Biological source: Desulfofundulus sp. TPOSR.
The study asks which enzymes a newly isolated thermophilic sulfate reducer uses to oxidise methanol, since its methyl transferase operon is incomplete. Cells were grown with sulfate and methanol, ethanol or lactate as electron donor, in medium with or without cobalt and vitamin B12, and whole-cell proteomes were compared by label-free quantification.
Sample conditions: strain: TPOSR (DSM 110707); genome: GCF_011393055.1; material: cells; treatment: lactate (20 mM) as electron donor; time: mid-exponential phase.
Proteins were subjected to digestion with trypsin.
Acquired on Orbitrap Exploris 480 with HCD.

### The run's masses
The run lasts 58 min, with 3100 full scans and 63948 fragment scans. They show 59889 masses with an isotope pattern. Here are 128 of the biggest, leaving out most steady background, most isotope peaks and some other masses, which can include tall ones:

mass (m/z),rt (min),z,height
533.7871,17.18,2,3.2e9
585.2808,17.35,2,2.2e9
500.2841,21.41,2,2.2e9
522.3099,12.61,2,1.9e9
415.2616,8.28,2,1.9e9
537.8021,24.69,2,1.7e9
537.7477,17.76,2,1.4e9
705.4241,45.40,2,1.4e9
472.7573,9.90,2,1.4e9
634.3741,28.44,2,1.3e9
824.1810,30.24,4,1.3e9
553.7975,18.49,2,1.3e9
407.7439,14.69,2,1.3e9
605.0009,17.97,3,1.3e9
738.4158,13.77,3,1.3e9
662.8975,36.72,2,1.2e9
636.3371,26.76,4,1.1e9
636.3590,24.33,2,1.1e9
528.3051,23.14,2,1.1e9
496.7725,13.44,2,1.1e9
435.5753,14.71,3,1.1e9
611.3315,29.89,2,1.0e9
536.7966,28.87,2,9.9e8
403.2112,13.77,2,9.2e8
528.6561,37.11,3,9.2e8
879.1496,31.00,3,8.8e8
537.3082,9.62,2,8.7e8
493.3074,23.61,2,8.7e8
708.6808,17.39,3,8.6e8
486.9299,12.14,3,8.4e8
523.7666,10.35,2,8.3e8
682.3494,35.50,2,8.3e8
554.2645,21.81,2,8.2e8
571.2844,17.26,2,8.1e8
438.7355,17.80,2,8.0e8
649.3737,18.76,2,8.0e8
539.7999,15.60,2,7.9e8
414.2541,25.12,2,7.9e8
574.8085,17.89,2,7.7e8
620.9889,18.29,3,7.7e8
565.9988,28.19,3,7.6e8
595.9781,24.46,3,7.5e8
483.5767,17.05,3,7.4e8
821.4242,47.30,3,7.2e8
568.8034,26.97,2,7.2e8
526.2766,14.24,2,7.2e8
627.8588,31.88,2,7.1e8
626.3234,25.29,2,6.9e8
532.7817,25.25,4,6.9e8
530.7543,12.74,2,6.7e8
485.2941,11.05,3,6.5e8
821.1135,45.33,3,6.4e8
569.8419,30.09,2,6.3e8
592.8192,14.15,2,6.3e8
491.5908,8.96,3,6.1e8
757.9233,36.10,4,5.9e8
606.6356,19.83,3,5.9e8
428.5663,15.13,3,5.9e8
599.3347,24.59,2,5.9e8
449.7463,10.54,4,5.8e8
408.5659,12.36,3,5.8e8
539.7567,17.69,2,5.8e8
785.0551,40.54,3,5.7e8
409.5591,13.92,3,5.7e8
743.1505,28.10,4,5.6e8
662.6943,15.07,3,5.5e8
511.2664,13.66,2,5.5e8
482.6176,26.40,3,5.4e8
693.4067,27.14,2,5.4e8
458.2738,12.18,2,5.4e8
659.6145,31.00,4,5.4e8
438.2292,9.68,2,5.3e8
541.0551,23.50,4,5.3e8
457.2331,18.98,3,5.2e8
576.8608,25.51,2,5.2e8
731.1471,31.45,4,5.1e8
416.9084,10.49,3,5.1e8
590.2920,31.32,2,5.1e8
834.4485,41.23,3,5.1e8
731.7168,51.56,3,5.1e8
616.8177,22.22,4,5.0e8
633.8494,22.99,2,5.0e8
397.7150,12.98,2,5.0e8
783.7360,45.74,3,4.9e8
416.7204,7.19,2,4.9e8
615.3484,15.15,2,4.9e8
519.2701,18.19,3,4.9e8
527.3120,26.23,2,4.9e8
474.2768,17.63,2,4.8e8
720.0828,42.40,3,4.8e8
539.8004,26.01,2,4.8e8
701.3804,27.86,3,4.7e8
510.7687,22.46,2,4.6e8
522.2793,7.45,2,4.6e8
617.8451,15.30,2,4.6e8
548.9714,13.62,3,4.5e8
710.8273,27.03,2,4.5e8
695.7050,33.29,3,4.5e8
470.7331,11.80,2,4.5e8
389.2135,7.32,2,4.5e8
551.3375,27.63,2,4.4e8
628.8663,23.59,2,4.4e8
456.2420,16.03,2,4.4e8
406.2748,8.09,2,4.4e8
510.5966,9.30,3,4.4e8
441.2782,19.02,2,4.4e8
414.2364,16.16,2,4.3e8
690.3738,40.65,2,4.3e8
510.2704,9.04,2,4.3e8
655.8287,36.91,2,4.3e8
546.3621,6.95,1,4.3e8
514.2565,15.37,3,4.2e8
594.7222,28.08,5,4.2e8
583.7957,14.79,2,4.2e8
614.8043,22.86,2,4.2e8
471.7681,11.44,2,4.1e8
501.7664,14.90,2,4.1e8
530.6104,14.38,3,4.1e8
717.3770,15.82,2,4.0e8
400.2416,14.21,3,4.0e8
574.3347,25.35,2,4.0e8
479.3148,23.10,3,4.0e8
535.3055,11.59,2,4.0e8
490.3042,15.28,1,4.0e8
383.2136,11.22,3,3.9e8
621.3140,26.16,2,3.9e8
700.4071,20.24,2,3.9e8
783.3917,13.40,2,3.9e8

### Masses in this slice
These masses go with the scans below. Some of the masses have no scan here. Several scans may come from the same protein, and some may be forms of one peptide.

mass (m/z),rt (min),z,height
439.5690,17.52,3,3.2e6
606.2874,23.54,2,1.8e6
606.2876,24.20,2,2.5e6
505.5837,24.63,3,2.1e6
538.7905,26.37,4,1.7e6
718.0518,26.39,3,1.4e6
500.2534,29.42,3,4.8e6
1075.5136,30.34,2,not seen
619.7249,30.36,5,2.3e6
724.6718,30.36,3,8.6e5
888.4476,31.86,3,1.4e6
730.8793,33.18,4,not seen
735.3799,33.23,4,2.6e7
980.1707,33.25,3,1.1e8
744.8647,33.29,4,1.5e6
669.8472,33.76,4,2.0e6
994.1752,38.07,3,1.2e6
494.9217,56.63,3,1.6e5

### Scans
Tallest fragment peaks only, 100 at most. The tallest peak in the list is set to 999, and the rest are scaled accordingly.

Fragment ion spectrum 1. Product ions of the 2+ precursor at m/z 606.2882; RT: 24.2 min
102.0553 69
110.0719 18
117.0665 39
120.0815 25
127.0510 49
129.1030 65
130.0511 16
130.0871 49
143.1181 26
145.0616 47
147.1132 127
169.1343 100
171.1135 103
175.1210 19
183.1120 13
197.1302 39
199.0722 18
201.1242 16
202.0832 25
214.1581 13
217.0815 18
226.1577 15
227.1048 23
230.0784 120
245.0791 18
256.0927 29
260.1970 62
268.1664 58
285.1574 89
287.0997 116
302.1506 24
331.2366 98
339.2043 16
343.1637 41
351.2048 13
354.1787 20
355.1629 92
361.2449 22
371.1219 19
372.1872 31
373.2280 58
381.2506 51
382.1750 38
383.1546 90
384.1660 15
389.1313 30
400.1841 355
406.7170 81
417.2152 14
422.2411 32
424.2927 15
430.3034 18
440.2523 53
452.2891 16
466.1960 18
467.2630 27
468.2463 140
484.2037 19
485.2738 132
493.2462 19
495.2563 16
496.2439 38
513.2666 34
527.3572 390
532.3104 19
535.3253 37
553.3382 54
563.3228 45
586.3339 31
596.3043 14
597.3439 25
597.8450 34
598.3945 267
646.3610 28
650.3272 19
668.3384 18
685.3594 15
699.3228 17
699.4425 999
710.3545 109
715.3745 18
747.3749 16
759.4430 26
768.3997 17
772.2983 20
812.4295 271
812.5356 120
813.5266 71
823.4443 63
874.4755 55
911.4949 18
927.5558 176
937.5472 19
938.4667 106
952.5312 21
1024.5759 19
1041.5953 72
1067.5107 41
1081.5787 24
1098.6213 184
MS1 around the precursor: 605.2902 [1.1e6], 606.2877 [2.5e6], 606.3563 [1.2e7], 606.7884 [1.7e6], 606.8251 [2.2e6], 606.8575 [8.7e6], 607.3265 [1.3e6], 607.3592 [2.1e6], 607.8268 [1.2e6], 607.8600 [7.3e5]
Top candidate: GSEDIM[+15.9949]W[+15.9949]TIK (confidence 0.40)
Fragment ions: 147.1132 -> y1+; 710.3545 -> y5+; 938.4667 -> y7+; 102.0553 -> immonium E; 129.1030 -> y1-H2O+; 823.4443 -> y6+; 260.1970 -> y2+; 130.0871 -> y1-NH3+; 127.0510 -> b2-H2O+; 145.0616 -> b2+; 563.3228 -> y4+; 1067.5107 -> y8+; 117.0665 -> a2+; 389.1313 -> b4+; 256.0927 -> b3-H2O+; 646.3610 -> y5-CH4SO+; 759.4430 -> y6-CH4SO+; 361.2449 -> y3+; 371.1219 -> b4-H2O+; 484.2037 -> b5-H2O+

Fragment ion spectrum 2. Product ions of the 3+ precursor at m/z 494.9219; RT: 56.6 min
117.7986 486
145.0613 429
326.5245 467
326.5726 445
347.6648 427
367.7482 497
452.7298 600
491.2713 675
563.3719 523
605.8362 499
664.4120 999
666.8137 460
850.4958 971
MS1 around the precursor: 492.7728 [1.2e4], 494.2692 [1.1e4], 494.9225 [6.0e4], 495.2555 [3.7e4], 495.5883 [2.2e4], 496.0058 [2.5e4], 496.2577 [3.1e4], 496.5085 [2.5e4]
Top candidate: GSEDIMWTIKFR (confidence 0.90)
Fragment ions: 664.4120 -> y5+; 850.4958 -> y6+; 491.2713 -> y7++; 563.3719 -> y4+; 145.0613 -> b2+

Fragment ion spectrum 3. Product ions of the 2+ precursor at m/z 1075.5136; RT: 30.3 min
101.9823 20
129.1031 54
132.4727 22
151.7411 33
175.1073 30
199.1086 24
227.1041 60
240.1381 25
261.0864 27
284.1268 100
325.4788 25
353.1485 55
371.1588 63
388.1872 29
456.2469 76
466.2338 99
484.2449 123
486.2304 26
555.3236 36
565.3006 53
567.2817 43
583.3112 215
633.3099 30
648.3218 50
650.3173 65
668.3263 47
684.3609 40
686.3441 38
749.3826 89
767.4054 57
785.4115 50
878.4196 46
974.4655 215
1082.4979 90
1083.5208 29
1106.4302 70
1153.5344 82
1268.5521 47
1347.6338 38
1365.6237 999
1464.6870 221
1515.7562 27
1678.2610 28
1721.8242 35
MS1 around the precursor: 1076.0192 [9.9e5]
Top candidate: TTPEGSIVPDAGFETGTDDLK (confidence 0.90)
Fragment ions: 1365.6237 -> y13+; 1464.6870 -> y14+; 974.4655 -> y19++; 583.3112 -> int(PEGSIV); 484.2449 -> int(PEGSI); 284.1268 -> int(PEG); 1082.4979 -> y10+; 1153.5344 -> y11+; 371.1588 -> int(PEGS); 227.1041 -> int(PE); 767.4054 -> b8-H2O+; 129.1031 -> y1-H2O+; 785.4115 -> b8+; 648.3218 -> y6+; 668.3263 -> b7-H2O+; 1268.5521 -> y12+; 878.4196 -> y8+; 686.3441 -> b7+; 1721.8242 -> y17+; 175.1073 -> a2+; 199.1086 -> int(TP)

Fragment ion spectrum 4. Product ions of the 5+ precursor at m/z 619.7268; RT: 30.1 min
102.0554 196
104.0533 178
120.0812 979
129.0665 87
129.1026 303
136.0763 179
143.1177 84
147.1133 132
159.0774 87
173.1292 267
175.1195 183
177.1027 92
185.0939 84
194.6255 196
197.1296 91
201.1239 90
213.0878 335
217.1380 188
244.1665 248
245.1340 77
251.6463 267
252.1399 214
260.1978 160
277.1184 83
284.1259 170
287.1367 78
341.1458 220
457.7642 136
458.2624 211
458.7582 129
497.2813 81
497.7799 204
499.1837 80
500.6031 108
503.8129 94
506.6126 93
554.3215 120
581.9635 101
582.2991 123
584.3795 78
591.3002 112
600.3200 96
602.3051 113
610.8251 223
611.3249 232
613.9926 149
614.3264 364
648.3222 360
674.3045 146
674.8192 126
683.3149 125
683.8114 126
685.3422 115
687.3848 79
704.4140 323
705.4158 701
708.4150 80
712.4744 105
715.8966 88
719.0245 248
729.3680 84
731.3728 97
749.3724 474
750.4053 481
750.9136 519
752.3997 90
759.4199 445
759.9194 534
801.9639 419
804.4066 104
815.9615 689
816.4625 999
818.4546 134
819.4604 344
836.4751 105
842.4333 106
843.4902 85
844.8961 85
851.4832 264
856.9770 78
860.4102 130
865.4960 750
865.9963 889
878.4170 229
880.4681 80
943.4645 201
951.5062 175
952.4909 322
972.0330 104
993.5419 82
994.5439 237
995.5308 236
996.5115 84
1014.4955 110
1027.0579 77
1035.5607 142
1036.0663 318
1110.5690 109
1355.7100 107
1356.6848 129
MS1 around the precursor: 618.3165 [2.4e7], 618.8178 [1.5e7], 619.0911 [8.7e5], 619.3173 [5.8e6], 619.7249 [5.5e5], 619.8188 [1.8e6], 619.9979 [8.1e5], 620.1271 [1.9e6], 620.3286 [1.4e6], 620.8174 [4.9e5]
Top candidate: RFKFPIRTTPEGSIVPDAGFETGTDDLK (confidence 0.90)
Fragment ions: 816.4625 -> b14++ isotope; 120.0812 -> immonium F; 865.9963 -> b15++ isotope; 865.4960 -> b15++; 815.9615 -> b14++; 759.9194 -> b13++ isotope; 750.9136 -> b13-NH3++; 750.4053 -> b13-H2O++; 749.3724 -> y7+; 759.4199 -> b13++; 648.3222 -> y6+; 1036.0663 -> b19++ isotope; 129.1026 -> y1-H2O+; 878.4170 -> y8+; 341.1458 -> int(PDAG); 102.0554 -> immonium E; 284.1259 -> int(PEG); 260.1978 -> y2+; 674.3045 -> y13-H2O++; 1035.5607 -> b19++; 147.1133 -> y1+; 860.4102 -> y8-H2O+; 683.8114 -> y13++ isotope; 683.3149 -> y13++; 591.3002 -> y5+; 506.6126 -> b13+++; 715.8966 -> b12++; 687.3848 -> b11++; 856.9770 -> b15-NH3++; 1027.0579 -> b19-NH3++

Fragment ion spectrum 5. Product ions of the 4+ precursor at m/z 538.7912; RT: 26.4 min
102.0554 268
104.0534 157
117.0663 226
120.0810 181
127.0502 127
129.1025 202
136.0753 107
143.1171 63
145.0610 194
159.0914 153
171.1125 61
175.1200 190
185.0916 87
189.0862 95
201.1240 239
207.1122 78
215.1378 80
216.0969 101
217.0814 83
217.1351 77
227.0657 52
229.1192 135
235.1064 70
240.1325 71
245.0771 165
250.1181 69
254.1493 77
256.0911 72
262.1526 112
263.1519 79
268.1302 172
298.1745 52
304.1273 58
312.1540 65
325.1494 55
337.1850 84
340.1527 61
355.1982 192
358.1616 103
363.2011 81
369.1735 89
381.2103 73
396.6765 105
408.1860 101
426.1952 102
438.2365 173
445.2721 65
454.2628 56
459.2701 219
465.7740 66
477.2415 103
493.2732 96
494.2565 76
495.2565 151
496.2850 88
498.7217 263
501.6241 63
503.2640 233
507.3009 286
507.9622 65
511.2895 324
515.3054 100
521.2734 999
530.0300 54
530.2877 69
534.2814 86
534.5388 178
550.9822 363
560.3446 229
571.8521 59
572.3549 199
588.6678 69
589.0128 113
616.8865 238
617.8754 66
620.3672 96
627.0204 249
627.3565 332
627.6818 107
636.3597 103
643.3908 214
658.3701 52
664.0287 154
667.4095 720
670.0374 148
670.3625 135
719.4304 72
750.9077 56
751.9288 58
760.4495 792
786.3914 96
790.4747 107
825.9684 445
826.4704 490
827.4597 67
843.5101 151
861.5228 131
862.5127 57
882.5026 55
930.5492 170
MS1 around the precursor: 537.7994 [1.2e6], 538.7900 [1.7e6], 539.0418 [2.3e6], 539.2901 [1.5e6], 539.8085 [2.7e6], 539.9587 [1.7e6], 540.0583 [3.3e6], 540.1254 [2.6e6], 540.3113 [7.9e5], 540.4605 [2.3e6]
Top candidate: GSEDIMWTIKFRNGTIKR (confidence 0.99)
Fragment ions: 760.4495 -> y12++; 667.4095 -> y11++; 826.4704 -> y13++ isotope; 825.9684 -> y13++; 550.9822 -> y13+++; 627.3565 -> y15+++ isotope; 507.3009 -> y12+++; 102.0554 -> immonium E; 627.0204 -> y15+++; 616.8865 -> y10++; 560.3446 -> y9++; 117.0663 -> a2+; 145.0610 -> b2+; 175.1200 -> y1+; 120.0810 -> immonium F; 534.5388 -> parent-NH3++++; 104.0534 -> immonium M; 159.0914 -> immonium W; 670.0374 -> y16+++; 127.0502 -> b2-H2O+; 358.1616 -> int(EDI); 534.2814 -> parent-H2O++++; 256.0911 -> b3-H2O+; 588.6678 -> y14+++; 445.2721 -> y11+++; 340.1527 -> int(EDI-H2O); 751.9288 -> y12-NH3++; 882.5026 -> y14++

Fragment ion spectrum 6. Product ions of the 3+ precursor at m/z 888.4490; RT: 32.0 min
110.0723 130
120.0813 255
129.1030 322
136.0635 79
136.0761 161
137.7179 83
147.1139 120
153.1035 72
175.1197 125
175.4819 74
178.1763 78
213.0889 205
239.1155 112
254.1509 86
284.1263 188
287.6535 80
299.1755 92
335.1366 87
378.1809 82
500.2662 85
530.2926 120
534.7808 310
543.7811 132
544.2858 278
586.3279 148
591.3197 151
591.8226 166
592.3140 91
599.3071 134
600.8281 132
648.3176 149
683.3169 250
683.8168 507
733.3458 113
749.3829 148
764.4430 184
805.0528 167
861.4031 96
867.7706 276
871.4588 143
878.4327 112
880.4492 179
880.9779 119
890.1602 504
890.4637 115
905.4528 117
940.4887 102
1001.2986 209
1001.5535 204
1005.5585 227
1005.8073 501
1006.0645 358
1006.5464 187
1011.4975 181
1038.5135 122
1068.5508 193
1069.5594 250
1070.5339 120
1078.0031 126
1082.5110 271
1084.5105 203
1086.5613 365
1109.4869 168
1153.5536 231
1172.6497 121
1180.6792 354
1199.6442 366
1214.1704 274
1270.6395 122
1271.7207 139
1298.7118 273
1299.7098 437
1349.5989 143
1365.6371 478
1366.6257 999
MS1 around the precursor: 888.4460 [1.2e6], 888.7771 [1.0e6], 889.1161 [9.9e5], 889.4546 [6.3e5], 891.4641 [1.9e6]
Relative to scan 4, the neutral mass is about 431.27 Da lighter. Recurring here: that scan's y1+, y6+ and y13++. Moved by the same mass, divided by the ion's charge: that scan's b12++ to 500.2662 (b9++ here), b13++ to 543.7811 (b10++ here).
Top candidate: FPIRTTPEGSIVPDAGFETGTDDLK (confidence 0.90)
Fragment ions: 1365.6371 -> y13+; 1199.6442 -> b11+; 1086.5613 -> b10+; 129.1030 -> y1-H2O+; 534.7808 -> b10-H2O++; 1298.7118 -> b12+; 1082.5110 -> y10+; 120.0813 -> immonium F; 683.3169 -> y13++; 1069.5594 -> b10-H2O+ isotope; 1153.5536 -> y11+; 1068.5508 -> b10-H2O+; 284.1263 -> int(PEG); 591.8226 -> b11-NH3++; 591.3197 -> b11-H2O++; 648.3176 -> y6+; 543.7811 -> b10++; 147.1139 -> y1+; 861.4031 -> y17++; 299.1755 -> b5-H2O++; 500.2662 -> b9++

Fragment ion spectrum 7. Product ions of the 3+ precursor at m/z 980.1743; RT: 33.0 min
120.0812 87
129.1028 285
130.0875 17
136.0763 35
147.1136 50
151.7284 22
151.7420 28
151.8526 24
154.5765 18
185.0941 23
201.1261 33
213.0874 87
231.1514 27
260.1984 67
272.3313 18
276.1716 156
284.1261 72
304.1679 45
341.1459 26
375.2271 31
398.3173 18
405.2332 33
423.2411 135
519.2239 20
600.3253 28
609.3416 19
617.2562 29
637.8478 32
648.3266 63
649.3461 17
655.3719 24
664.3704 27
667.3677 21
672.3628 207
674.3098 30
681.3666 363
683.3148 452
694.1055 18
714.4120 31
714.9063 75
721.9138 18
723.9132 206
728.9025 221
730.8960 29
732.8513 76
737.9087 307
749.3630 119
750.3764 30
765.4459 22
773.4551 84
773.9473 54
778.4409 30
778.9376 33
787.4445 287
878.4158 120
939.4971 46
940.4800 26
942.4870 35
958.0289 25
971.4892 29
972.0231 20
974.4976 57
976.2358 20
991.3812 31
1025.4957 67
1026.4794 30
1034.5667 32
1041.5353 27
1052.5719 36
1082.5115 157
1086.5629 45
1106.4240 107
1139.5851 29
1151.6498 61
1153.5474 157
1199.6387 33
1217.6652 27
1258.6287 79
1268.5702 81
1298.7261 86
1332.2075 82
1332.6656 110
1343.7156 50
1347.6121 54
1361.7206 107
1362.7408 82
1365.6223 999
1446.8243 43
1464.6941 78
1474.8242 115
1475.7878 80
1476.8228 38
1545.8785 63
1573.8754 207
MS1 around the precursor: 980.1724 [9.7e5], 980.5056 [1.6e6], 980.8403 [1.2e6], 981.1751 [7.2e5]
Compared with scan 4, this peptide measures about 156.10 Da lighter. Recurring here: that scan's y1+, y2+, y6+, y7+, y8+ and y13++. Moved by the same mass, divided by the ion's charge: scan 4's b11++ to 609.3416 (b10++ here), b12++ to 637.8478 (b11++ here), b13++ to 681.3666 (b12++ here), b14++ to 737.9087 (b13++ here), b15++ to 787.4445 (b14++ here).
Top candidate: FKFPIRTTPEGSIVPDAGFETGTDDLK (confidence 0.99)
Fragment ions: 1365.6223 -> y13+; 683.3148 -> y13++; 681.3666 -> b12++; 737.9087 -> b13++; 787.4445 -> b14++; 129.1028 -> y1-H2O+; 728.9025 -> b13-H2O++; 1573.8754 -> b14+; 672.3628 -> b12-H2O++; 1082.5115 -> y10+; 1153.5474 -> y11+; 276.1716 -> b2+; 423.2411 -> b3+; 878.4158 -> y8+; 749.3630 -> y7+; 1474.8242 -> b13+; 1361.7206 -> b12+; 213.0874 -> int(PD); 120.0812 -> immonium F; 1268.5702 -> y12+; 1258.6287 -> y24++; 1464.6941 -> y14+; 732.8513 -> y14++; 284.1261 -> int(PEG); 260.1984 -> y2+; 1025.4957 -> y9+; 648.3266 -> y6+; 1545.8785 -> a14+; 974.4976 -> parent-NH3+++; 1347.6121 -> y13-H2O+; 1343.7156 -> b12-H2O+; 147.1136 -> y1+; 1086.5629 -> b20-H2O++; 1446.8243 -> a13+; 405.2332 -> b3-H2O+; 778.9376 -> b14-NH3++; 201.1261 -> int(SI); 637.8478 -> b11++; 375.2271 -> y3+; 674.3098 -> y13-H2O++; 778.4409 -> b14-H2O++; 617.2562 -> int(PDAGFE); 1217.6652 -> b10+; 341.1459 -> int(PDAG); 185.0941 -> int(PD-CO); 609.3416 -> b10++; 130.0875 -> y1-NH3+

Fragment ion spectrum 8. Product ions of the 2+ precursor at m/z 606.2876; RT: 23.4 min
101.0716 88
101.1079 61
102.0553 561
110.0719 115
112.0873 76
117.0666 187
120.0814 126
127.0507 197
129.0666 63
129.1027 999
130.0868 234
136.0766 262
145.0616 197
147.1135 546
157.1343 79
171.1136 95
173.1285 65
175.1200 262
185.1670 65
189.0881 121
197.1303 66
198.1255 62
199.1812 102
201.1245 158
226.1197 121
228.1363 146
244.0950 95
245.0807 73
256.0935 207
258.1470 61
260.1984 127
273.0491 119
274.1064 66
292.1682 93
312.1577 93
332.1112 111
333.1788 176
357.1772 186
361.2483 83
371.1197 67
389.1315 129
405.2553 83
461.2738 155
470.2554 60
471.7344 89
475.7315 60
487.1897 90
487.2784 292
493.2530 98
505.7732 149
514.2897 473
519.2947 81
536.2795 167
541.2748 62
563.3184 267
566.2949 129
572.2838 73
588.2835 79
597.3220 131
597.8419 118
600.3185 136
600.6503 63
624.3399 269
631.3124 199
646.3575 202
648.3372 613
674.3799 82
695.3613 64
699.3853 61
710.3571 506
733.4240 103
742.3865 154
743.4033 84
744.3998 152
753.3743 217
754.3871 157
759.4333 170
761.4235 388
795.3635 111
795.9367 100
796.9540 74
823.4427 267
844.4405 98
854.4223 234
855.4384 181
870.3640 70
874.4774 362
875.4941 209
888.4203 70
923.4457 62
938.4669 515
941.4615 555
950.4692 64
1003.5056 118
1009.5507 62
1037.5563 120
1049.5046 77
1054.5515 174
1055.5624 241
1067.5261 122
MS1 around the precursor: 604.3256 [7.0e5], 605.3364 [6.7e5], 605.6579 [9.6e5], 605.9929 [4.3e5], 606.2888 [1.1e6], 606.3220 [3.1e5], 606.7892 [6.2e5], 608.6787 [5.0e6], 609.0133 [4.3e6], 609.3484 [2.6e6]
Top candidate: GSEDIM[+15.9949]W[+15.9949]TIK (confidence 0.90)
Fragment ions: 129.1027 -> y1-H2O+; 102.0553 -> immonium E; 147.1135 -> y1+; 938.4669 -> y7+; 710.3571 -> y5+; 874.4774 -> y7-CH4SO+; 563.3184 -> y4+; 823.4427 -> y6+; 130.0868 -> y1-NH3+; 256.0935 -> b3-H2O+; 646.3575 -> y5-CH4SO+; 145.0616 -> b2+; 127.0507 -> b2-H2O+; 117.0666 -> a2+; 389.1315 -> b4+; 260.1984 -> y2+; 1067.5261 -> y8+; 332.1112 -> int(SED); 361.2483 -> y3+; 1049.5046 -> y8-H2O+; 371.1197 -> b4-H2O+; 274.1064 -> b3+; 101.1079 -> immonium K

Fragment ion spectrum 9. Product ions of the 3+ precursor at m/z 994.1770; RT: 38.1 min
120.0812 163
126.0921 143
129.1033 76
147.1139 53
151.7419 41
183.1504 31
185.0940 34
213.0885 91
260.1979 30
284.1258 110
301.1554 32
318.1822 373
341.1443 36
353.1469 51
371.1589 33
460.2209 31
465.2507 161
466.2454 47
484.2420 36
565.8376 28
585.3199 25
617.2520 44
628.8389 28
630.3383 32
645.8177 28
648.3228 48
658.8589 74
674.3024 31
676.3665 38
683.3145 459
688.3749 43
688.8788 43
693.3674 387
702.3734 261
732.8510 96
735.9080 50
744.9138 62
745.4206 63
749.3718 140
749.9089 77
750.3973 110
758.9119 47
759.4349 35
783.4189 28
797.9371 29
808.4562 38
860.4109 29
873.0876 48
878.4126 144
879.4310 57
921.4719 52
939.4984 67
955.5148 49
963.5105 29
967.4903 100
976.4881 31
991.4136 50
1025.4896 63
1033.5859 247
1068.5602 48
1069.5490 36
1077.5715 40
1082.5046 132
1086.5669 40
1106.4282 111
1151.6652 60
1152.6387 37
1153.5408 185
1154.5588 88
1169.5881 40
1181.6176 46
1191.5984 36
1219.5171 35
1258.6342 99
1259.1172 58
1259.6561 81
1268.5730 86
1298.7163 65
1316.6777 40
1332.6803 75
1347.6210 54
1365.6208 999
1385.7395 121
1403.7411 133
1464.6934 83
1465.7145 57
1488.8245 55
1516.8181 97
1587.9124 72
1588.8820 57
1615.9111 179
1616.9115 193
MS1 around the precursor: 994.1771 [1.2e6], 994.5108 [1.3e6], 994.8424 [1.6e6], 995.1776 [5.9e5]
Against scan 7, the neutral mass is about 42.01 Da heavier. Recurring here: scan 7's y10+, y11+, y12+, y13+, y13++, y14+, y14++ and y24++. Shifted by that mass, divided by the ion's charge: that scan's b2+ to 318.1822, b3+ to 465.2507, b10++ to 630.3383, b11++ to 658.8589, b12+ to 1403.7411.
Top candidate: FK[+42.0106]FPIRTTPEGSIVPDAGFETGTDDLK (confidence 0.90); or [+42.0106]-FKFPIRTTPEGSIVPDAGFETGTDDLK (confidence 0.05)
Fragment ions for the leading candidate: 1365.6208 -> y13+; 683.3145 -> y13++; 693.3674 -> b12-H2O++; 318.1822 -> b2+; 702.3734 -> b12++; 1033.5859 -> b8+; 1153.5408 -> y11+; 120.0812 -> immonium F; 465.2507 -> b3+; 878.4126 -> y8+; 126.0921 -> immonium K(ac)-NH3; 749.3718 -> y7+; 1403.7411 -> b12+; 1082.5046 -> y10+; 1385.7395 -> b12-H2O+; 284.1258 -> int(PEG); 750.3973 -> b13-NH3++; 1258.6342 -> y24++; 1516.8181 -> b13+; 732.8510 -> y14++; 213.0885 -> int(PD); 1268.5730 -> y12+; 1464.6934 -> y14+; 749.9089 -> b13-H2O++; 129.1033 -> y1-H2O+; 658.8589 -> b11++; 1025.4896 -> y9+; 1488.8245 -> a13+; 1347.6210 -> y13-H2O+; 147.1139 -> y1+; 648.3228 -> y6+; 758.9119 -> b13++; 808.4562 -> b14++; 341.1443 -> int(PDAG); 484.2420 -> int(PEGSI); 185.0940 -> int(PD-CO); 371.1589 -> int(PEGS); 301.1554 -> b2-NH3+; 630.3383 -> b10++; 674.3024 -> y13-H2O++; 260.1979 -> y2+; 860.4109 -> y8-H2O+

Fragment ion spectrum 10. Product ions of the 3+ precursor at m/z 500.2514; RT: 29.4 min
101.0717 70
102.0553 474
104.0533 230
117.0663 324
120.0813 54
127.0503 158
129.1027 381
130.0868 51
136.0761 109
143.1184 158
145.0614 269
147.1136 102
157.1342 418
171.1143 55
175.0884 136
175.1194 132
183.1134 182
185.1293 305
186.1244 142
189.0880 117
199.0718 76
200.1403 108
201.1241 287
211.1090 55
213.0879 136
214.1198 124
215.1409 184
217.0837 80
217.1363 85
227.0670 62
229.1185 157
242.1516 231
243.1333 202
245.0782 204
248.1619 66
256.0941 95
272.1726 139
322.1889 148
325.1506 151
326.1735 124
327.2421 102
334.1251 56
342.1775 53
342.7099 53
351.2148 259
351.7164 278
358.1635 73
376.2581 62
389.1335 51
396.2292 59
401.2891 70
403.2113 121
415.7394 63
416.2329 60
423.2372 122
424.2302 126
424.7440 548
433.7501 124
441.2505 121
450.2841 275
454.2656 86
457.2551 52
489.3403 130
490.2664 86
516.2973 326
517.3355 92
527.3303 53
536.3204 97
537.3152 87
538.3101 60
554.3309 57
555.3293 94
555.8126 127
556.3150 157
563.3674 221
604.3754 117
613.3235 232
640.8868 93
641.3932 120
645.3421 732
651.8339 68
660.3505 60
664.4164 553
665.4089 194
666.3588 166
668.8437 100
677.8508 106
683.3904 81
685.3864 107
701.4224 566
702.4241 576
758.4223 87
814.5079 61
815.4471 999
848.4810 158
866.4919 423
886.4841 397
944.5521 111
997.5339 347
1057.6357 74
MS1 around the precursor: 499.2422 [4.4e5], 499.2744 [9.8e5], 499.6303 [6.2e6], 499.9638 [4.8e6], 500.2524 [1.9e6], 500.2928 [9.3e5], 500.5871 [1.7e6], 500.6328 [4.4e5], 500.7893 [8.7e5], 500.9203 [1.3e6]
Relative to scan 2, this peptide measures about 15.99 Da heavier. Shared peaks include scan 2's b2+, y4+ and y5+. Shifted by that mass: scan 2's y6+ to 866.4919.
Top candidate: GSEDIMW[+15.9949]TIKFR (confidence 0.95)
Fragment ions: 664.4164 -> y5+; 424.7440 -> y6-H2O++; 102.0553 -> immonium E; 866.4919 -> y6+; 997.5339 -> y7+; 117.0663 -> a2+; 450.2841 -> y3+; 145.0614 -> b2+; 613.3235 -> y9++; 104.0533 -> immonium M; 563.3674 -> y4+; 848.4810 -> y6-H2O+; 127.0503 -> b2-H2O+; 556.3150 -> y8++ isotope; 322.1889 -> y2+; 175.1194 -> y1+; 555.8126 -> y8++; 433.7501 -> y6++; 677.8508 -> y10++; 668.8437 -> y10-H2O++; 256.0941 -> b3-H2O+; 490.2664 -> y7-H2O++; 358.1635 -> int(EDI); 120.0813 -> immonium F; 389.1335 -> b4+
Likely also present: QVNVLELPDLKTK, 3+, precursor 499.63. Ions: 147.1136 -> y1+; 248.1619 -> y2+; 342.1775 -> b3+; 376.2581 -> y3+; 441.2505 -> b4+; 489.3403 -> y4+; 554.3309 -> b5+; 701.4224 -> y6+; 814.5079 -> y7+

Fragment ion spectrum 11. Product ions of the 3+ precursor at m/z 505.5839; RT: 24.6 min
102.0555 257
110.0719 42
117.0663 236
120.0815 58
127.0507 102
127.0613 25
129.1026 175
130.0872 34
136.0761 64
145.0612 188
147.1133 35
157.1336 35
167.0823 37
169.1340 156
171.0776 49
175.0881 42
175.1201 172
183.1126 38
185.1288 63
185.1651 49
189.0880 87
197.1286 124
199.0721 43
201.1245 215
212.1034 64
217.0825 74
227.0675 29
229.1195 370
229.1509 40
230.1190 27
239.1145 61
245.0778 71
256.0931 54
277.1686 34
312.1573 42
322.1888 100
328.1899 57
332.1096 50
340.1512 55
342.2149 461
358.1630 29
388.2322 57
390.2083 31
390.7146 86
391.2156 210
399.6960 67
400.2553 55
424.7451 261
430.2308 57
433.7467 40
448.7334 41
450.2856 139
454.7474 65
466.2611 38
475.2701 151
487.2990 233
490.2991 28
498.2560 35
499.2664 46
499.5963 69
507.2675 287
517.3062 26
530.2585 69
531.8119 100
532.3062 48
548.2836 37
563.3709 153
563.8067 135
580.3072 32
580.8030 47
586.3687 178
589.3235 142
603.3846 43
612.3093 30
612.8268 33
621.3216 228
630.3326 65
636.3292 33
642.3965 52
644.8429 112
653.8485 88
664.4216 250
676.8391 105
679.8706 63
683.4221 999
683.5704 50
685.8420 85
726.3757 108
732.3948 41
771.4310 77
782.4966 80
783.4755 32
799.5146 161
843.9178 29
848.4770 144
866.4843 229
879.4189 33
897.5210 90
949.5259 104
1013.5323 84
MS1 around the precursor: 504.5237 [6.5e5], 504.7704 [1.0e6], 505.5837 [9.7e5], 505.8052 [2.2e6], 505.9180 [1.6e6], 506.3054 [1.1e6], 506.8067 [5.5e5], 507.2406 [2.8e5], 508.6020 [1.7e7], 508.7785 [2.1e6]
Against scan 10, the neutral mass is about 16.00 Da heavier. Shared peaks include that scan's b2+, y1+, y2+, y3+, y4+, y5+, y6+ and y6++. Shifted by that mass, divided by the ion's charge: scan 10's y7+ to 1013.5323, y8++ to 563.8067, y9++ to 621.3216, y10++ to 685.8420.
Top candidate: GSEDIM[+15.9949]W[+15.9949]TIKFR (confidence 0.90)
Fragment ions: 507.2675 -> y7++; 424.7451 -> y6-H2O++; 102.0555 -> immonium E; 664.4216 -> y5+; 117.0663 -> a2+; 866.4843 -> y6+; 621.3216 -> y9++; 145.0612 -> b2+; 175.1201 -> y1+; 563.3709 -> y4+; 475.2701 -> y7-CH4SO++; 848.4770 -> y6-H2O+; 589.3235 -> y9-CH4SO++; 450.2856 -> y3+; 563.8067 -> y8++; 676.8391 -> y10-H2O++; 949.5259 -> y7-CH4SO+; 127.0507 -> b2-H2O+; 531.8119 -> y8-CH4SO++; 322.1888 -> y2+; 653.8485 -> y10-CH4SO++; 685.8420 -> y10++; 1013.5323 -> y7+; 120.0815 -> immonium F; 340.1512 -> int(EDI-H2O); 256.0931 -> b3-H2O+; 332.1096 -> int(SED); 433.7467 -> y6++; 498.2560 -> y7-H2O++; 612.3093 -> y9-H2O++; 358.1630 -> int(EDI)

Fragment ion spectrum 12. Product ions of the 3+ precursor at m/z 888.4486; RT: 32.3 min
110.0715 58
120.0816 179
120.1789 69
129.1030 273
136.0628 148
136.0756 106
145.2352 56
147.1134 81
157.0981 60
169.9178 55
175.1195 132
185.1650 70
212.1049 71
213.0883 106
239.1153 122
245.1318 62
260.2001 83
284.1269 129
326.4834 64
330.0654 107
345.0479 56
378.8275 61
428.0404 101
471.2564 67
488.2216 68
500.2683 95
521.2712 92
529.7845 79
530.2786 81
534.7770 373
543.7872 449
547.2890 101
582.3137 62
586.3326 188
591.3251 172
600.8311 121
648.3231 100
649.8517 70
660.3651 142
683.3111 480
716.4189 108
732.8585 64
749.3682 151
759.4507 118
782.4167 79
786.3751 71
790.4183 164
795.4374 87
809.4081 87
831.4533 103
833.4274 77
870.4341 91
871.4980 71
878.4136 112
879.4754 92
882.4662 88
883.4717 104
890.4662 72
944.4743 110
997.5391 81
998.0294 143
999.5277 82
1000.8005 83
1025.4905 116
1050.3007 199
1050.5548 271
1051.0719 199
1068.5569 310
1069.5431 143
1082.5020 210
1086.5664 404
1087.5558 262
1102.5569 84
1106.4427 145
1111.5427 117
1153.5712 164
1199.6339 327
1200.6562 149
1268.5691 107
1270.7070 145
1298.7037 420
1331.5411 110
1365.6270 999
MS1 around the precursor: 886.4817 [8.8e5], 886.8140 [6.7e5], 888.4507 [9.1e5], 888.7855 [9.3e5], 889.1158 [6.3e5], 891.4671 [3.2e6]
The same precursor as scan 6 and at about the same time. Recurring here: scan 6's b10++, b11+, b12+, y1+, y6+, y10+, y13+ and y13++.
Top candidate: FPIRTTPEGSIVPDAGFETGTDDLK (confidence 0.99)
Fragment ions: 1365.6270 -> y13+; 683.3111 -> y13++; 543.7872 -> b10++; 1298.7037 -> b12+; 1086.5664 -> b10+; 534.7770 -> b10-H2O++; 1199.6339 -> b11+; 1068.5569 -> b10-H2O+; 129.1030 -> y1-H2O+; 1087.5558 -> b21++; 1082.5020 -> y10+; 120.0816 -> immonium F; 591.3251 -> b11-H2O++; 1153.5712 -> y22++; 749.3682 -> y7+; 1069.5431 -> b10-NH3+; 284.1269 -> int(PEG); 1025.4905 -> y9+; 878.4136 -> y8+; 716.4189 -> b6+; 1268.5691 -> y12+; 213.0883 -> int(PD); 648.3231 -> y6+; 500.2683 -> b9++; 795.4374 -> b7-H2O+; 260.2001 -> y2+; 999.5277 -> b9+; 147.1134 -> y1+; 782.4167 -> b15-H2O++; 649.8517 -> b12++; 732.8585 -> y14++; 245.1318 -> b2+

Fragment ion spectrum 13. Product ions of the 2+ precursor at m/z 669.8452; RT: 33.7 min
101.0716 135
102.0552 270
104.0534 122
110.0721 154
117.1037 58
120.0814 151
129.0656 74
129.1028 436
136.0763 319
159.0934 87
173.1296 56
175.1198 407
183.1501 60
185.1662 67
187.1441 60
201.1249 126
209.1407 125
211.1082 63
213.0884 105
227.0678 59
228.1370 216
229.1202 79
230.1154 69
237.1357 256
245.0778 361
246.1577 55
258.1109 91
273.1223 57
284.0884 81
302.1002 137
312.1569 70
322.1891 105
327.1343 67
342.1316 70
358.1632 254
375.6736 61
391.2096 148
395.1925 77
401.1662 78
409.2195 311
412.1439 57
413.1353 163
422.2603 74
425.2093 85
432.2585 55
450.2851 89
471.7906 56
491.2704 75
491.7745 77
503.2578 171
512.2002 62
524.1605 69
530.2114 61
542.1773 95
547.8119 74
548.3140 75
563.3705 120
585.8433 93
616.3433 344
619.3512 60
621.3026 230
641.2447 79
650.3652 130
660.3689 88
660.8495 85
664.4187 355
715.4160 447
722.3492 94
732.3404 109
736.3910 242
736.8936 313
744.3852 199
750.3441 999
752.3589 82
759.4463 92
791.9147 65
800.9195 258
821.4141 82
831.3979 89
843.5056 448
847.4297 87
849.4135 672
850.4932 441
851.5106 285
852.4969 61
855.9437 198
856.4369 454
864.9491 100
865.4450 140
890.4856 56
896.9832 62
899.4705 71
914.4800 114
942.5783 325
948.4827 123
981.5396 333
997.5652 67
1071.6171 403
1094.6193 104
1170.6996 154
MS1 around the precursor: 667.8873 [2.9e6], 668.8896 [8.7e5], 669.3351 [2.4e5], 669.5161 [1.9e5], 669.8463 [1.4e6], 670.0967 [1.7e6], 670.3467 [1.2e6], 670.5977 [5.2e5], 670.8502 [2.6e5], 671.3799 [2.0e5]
Against scan 2, the neutral mass is about 144.07 Da lighter. Shared peaks include that scan's y4+, y5+, y6+ and y7++.
Top candidate: EDIMWTIKFR (confidence 0.90)
Fragment ions: 850.4932 -> y6+; 175.1198 -> y1+; 245.0778 -> b2+; 664.4187 -> y5+; 981.5396 -> y7+; 102.0552 -> a1+; 358.1632 -> b3+; 120.0814 -> immonium F; 104.0534 -> immonium M; 563.3705 -> y4+; 322.1891 -> y2+; 1094.6193 -> y8+; 450.2851 -> y3+; 159.0934 -> immonium W; 660.8495 -> parent-H2O++; 491.7745 -> y7++ isotope; 491.2704 -> y7++; 548.3140 -> y8++ isotope; 547.8119 -> y8++; 227.0678 -> b2-H2O+

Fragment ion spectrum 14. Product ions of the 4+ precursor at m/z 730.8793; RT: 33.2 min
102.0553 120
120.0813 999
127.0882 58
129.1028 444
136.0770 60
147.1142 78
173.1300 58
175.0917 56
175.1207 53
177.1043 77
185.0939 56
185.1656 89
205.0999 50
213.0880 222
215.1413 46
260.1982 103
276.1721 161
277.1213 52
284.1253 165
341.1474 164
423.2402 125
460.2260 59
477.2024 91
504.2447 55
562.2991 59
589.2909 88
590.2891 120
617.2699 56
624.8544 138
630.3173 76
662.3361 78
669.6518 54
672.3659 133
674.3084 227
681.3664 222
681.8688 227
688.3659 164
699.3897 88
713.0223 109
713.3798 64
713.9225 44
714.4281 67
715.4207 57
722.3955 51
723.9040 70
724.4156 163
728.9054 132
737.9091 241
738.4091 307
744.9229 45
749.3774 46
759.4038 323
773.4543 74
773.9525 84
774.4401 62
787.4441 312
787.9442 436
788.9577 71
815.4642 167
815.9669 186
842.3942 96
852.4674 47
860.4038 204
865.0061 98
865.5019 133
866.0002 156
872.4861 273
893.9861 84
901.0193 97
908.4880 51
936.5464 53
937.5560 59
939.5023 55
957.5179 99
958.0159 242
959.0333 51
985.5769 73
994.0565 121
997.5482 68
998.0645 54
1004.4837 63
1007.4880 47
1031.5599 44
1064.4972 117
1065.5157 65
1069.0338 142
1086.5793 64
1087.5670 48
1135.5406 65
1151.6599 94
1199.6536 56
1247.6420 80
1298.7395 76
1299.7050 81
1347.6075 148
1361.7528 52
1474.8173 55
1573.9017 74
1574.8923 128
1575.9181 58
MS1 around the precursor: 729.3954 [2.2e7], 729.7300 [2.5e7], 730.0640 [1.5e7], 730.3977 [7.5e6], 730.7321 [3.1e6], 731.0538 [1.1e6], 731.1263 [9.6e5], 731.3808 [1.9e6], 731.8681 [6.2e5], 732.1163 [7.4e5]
Top candidate: FKFPIRTTPEGSIVPDAGFE[-18.0106]TGTDDLK (confidence 0.20); or FKFPIRTTPEGSIVPDAGFETGT[-18.0106]DDLK (confidence 0.05)
Fragment ions for the leading candidate: 120.0813 -> immonium F; 129.1028 -> y1-H2O+; 787.9442 -> b14++ isotope; 787.4441 -> b14++; 738.4091 -> b13++ isotope; 737.9091 -> b13++; 674.3084 -> y13++; 681.8688 -> b12++ isotope; 681.3664 -> b12++; 860.4038 -> y8+; 284.1253 -> int(PEG); 341.1474 -> int(PDAG); 276.1721 -> b2+; 1347.6075 -> y13+; 672.3659 -> b12-H2O++; 728.9054 -> b13-H2O++; 1574.8923 -> b14+ isotope; 423.2402 -> b3+; 102.0553 -> immonium E; 1064.4972 -> y10+; 260.1982 -> y2+; 957.5179 -> b18++; 842.3942 -> y8-H2O+; 147.1142 -> y1+; 630.3173 -> y6-H2O+; 1573.9017 -> b14+; 1135.5406 -> y11+; 1086.5793 -> b20++; 1199.6536 -> b10-H2O+; 617.2699 -> y12-NH3++; 1474.8173 -> b13+; 504.2447 -> y9++; 1361.7528 -> b12+; 1007.4880 -> y9+; 749.3774 -> y7+

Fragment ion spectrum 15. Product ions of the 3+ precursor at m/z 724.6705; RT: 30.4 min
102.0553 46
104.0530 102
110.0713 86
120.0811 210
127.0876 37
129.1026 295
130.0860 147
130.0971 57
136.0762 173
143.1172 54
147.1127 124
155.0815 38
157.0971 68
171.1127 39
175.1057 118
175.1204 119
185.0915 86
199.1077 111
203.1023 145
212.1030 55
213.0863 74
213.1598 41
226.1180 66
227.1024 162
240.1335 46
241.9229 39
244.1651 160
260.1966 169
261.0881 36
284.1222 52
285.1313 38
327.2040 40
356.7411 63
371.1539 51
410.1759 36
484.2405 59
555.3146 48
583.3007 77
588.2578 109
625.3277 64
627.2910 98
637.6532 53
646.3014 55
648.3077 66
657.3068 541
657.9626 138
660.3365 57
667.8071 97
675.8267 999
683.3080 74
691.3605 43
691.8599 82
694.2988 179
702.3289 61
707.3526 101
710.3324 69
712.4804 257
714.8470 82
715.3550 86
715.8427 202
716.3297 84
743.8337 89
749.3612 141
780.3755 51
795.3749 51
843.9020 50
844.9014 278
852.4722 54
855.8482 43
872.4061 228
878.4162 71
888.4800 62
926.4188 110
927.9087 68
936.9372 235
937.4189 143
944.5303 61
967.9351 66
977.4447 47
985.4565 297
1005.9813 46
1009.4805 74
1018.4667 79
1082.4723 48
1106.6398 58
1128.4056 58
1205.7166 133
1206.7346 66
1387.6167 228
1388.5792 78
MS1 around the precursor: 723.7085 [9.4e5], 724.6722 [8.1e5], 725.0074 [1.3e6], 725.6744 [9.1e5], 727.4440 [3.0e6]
Compared with scan 3, this peptide measures about 21.98 Da heavier. Shared peaks include scan 3's y6+. Moved by the same mass, divided by the ion's charge: scan 3's y13+ to 1387.6167, y19++ to 985.4565.
Top candidate: TTPEGSIVPDAGFETGTDDLK with a sodium ion in place of a proton (+21.982 Da) (unlocalised) (confidence 0.90)
Fragment ions: 657.3068 -> y19+++; 985.4565 -> y19++; 129.1026 -> y1-H2O+; 936.9372 -> y18++; 872.4061 -> y17++; 1387.6167 -> y13+; 120.0811 -> immonium F; 694.2988 -> y13++; 260.1966 -> y2+; 130.0860 -> y1-NH3+; 203.1023 -> b2+; 749.3612 -> y7+; 147.1127 -> y1+; 175.1057 -> a2+; 588.2578 -> y11++; 743.8337 -> y14++; 185.0915 -> b2-H2O+; 927.9087 -> y18-H2O++; 648.3077 -> y6+; 484.2405 -> int(PEGSI); 284.1222 -> int(PEG); 371.1539 -> int(PEGS); 843.9020 -> y16++; 102.0553 -> immonium E

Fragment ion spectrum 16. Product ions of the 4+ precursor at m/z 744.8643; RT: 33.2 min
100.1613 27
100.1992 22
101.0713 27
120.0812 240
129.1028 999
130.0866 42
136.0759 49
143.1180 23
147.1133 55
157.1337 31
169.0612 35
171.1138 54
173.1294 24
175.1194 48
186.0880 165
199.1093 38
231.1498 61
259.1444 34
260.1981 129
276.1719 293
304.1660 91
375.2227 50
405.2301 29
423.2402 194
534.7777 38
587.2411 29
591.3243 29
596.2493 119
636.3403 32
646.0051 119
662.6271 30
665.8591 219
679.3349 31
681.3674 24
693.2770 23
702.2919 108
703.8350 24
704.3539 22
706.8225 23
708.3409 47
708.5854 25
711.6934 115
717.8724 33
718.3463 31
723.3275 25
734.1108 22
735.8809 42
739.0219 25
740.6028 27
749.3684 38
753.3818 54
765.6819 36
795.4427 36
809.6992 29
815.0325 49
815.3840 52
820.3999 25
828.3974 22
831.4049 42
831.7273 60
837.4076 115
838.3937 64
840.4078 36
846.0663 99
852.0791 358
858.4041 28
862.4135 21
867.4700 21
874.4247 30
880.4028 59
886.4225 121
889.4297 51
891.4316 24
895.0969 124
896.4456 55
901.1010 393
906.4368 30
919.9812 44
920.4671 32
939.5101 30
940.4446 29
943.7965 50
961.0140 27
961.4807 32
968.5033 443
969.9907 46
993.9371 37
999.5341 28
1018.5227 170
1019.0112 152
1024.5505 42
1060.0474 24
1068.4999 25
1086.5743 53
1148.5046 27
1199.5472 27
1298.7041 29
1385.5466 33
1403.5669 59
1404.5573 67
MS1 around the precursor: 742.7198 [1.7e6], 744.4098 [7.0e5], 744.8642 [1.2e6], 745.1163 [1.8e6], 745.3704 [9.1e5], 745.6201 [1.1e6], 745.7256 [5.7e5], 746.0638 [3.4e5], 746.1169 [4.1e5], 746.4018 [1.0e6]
Top candidate: FKFPIRTTPEGSIVPDAGFETGTDDLK plus a calcium ion in place of two protons (+37.947 Da), site not determined (confidence 0.40)
Fragment ions: 129.1028 -> y1-H2O+; 901.1010 -> y25+++; 852.0791 -> y24+++; 276.1719 -> b2+; 120.0812 -> immonium F; 423.2402 -> b3+; 260.1981 -> y2+; 596.2493 -> y11++; 702.2919 -> y13++; 880.4028 -> y17++; 1403.5669 -> y13+; 147.1133 -> y1+; 375.2227 -> y3+; 943.7965 -> y26+++; 130.0866 -> y1-NH3+; 749.3684 -> y7+; 259.1444 -> b2-NH3+; 1385.5466 -> y13-H2O+; 405.2301 -> b3-H2O+; 587.2411 -> y11-H2O++; 740.6028 -> parent-NH3++++; 681.3674 -> b12++; 693.2770 -> y13-H2O++

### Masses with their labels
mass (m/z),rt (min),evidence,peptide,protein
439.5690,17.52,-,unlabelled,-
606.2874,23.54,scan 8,GSEDIM[+15.9949]W[+15.9949]TIK,Dissimilatory adenylylsulfate reductase beta subunit (A0A1M6L4Y0)
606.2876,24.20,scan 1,GSEDIM[+15.9949]W[+15.9949]TIK (only a guess),"Dissimilatory adenylylsulfate reductase beta subunit (A0A1M6L4Y0), if the peptide is right"
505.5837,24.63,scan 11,GSEDIM[+15.9949]W[+15.9949]TIKFR,Dissimilatory adenylylsulfate reductase beta subunit (A0A1M6L4Y0)
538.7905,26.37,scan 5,GSEDIMWTIKFRNGTIKR,Dissimilatory adenylylsulfate reductase beta subunit (A0A1M6L4Y0)
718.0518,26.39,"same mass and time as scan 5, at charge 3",GSEDIMWTIKFRNGTIKR,Dissimilatory adenylylsulfate reductase beta subunit (A0A1M6L4Y0)
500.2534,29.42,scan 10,GSEDIMW[+15.9949]TIKFR,Dissimilatory adenylylsulfate reductase beta subunit (A0A1M6L4Y0)
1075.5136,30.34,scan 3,TTPEGSIVPDAGFETGTDDLK,Dissimilatory adenylylsulfate reductase beta subunit (A0A1M6L4Y0)
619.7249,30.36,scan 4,RFKFPIRTTPEGSIVPDAGFETGTDDLK,Dissimilatory adenylylsulfate reductase beta subunit (A0A1M6L4Y0)
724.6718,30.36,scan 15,TTPEGSIVPDAGFETGTDDLK with a sodium ion in place of a proton (+21.982 Da); the site is not settled,Dissimilatory adenylylsulfate reductase beta subunit (A0A1M6L4Y0)
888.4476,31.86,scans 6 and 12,FPIRTTPEGSIVPDAGFETGTDDLK,Dissimilatory adenylylsulfate reductase beta subunit (A0A1M6L4Y0)
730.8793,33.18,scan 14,FKFPIRTTPEGSIVPDAGFE[-18.0106]TGTDDLK (only a guess),"Dissimilatory adenylylsulfate reductase beta subunit (A0A1M6L4Y0), if the peptide is right"
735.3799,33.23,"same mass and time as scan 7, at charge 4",FKFPIRTTPEGSIVPDAGFETGTDDLK,Dissimilatory adenylylsulfate reductase beta subunit (A0A1M6L4Y0)
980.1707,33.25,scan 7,FKFPIRTTPEGSIVPDAGFETGTDDLK,Dissimilatory adenylylsulfate reductase beta subunit (A0A1M6L4Y0)
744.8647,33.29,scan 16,"FKFPIRTTPEGSIVPDAGFETGTDDLK and a calcium ion in place of two protons (+37.947 Da), position not fixed by the fragments (only a guess)","Dissimilatory adenylylsulfate reductase beta subunit (A0A1M6L4Y0), if the peptide is right"
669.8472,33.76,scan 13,EDIMWTIKFR,Dissimilatory adenylylsulfate reductase beta subunit (A0A1M6L4Y0)
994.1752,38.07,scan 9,FK[+42.0106]FPIRTTPEGSIVPDAGFETGTDDLK (site uncertain),Dissimilatory adenylylsulfate reductase beta subunit (A0A1M6L4Y0)
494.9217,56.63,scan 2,GSEDIMWTIKFR,Dissimilatory adenylylsulfate reductase beta subunit (A0A1M6L4Y0)

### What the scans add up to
- Scans 2, 3, 4, 5, 6, 7, 8, 9, 10, 11, 12, 13 and 15: 8 peptides of Dissimilatory adenylylsulfate reductase beta subunit (SAMN02745219_03057, A0A1M6L4Y0, Desulfofundulus thermosubterraneus). These scans cover residues 82-126 of its 146 residues. Scans 1, 14 and 16 may belong here too.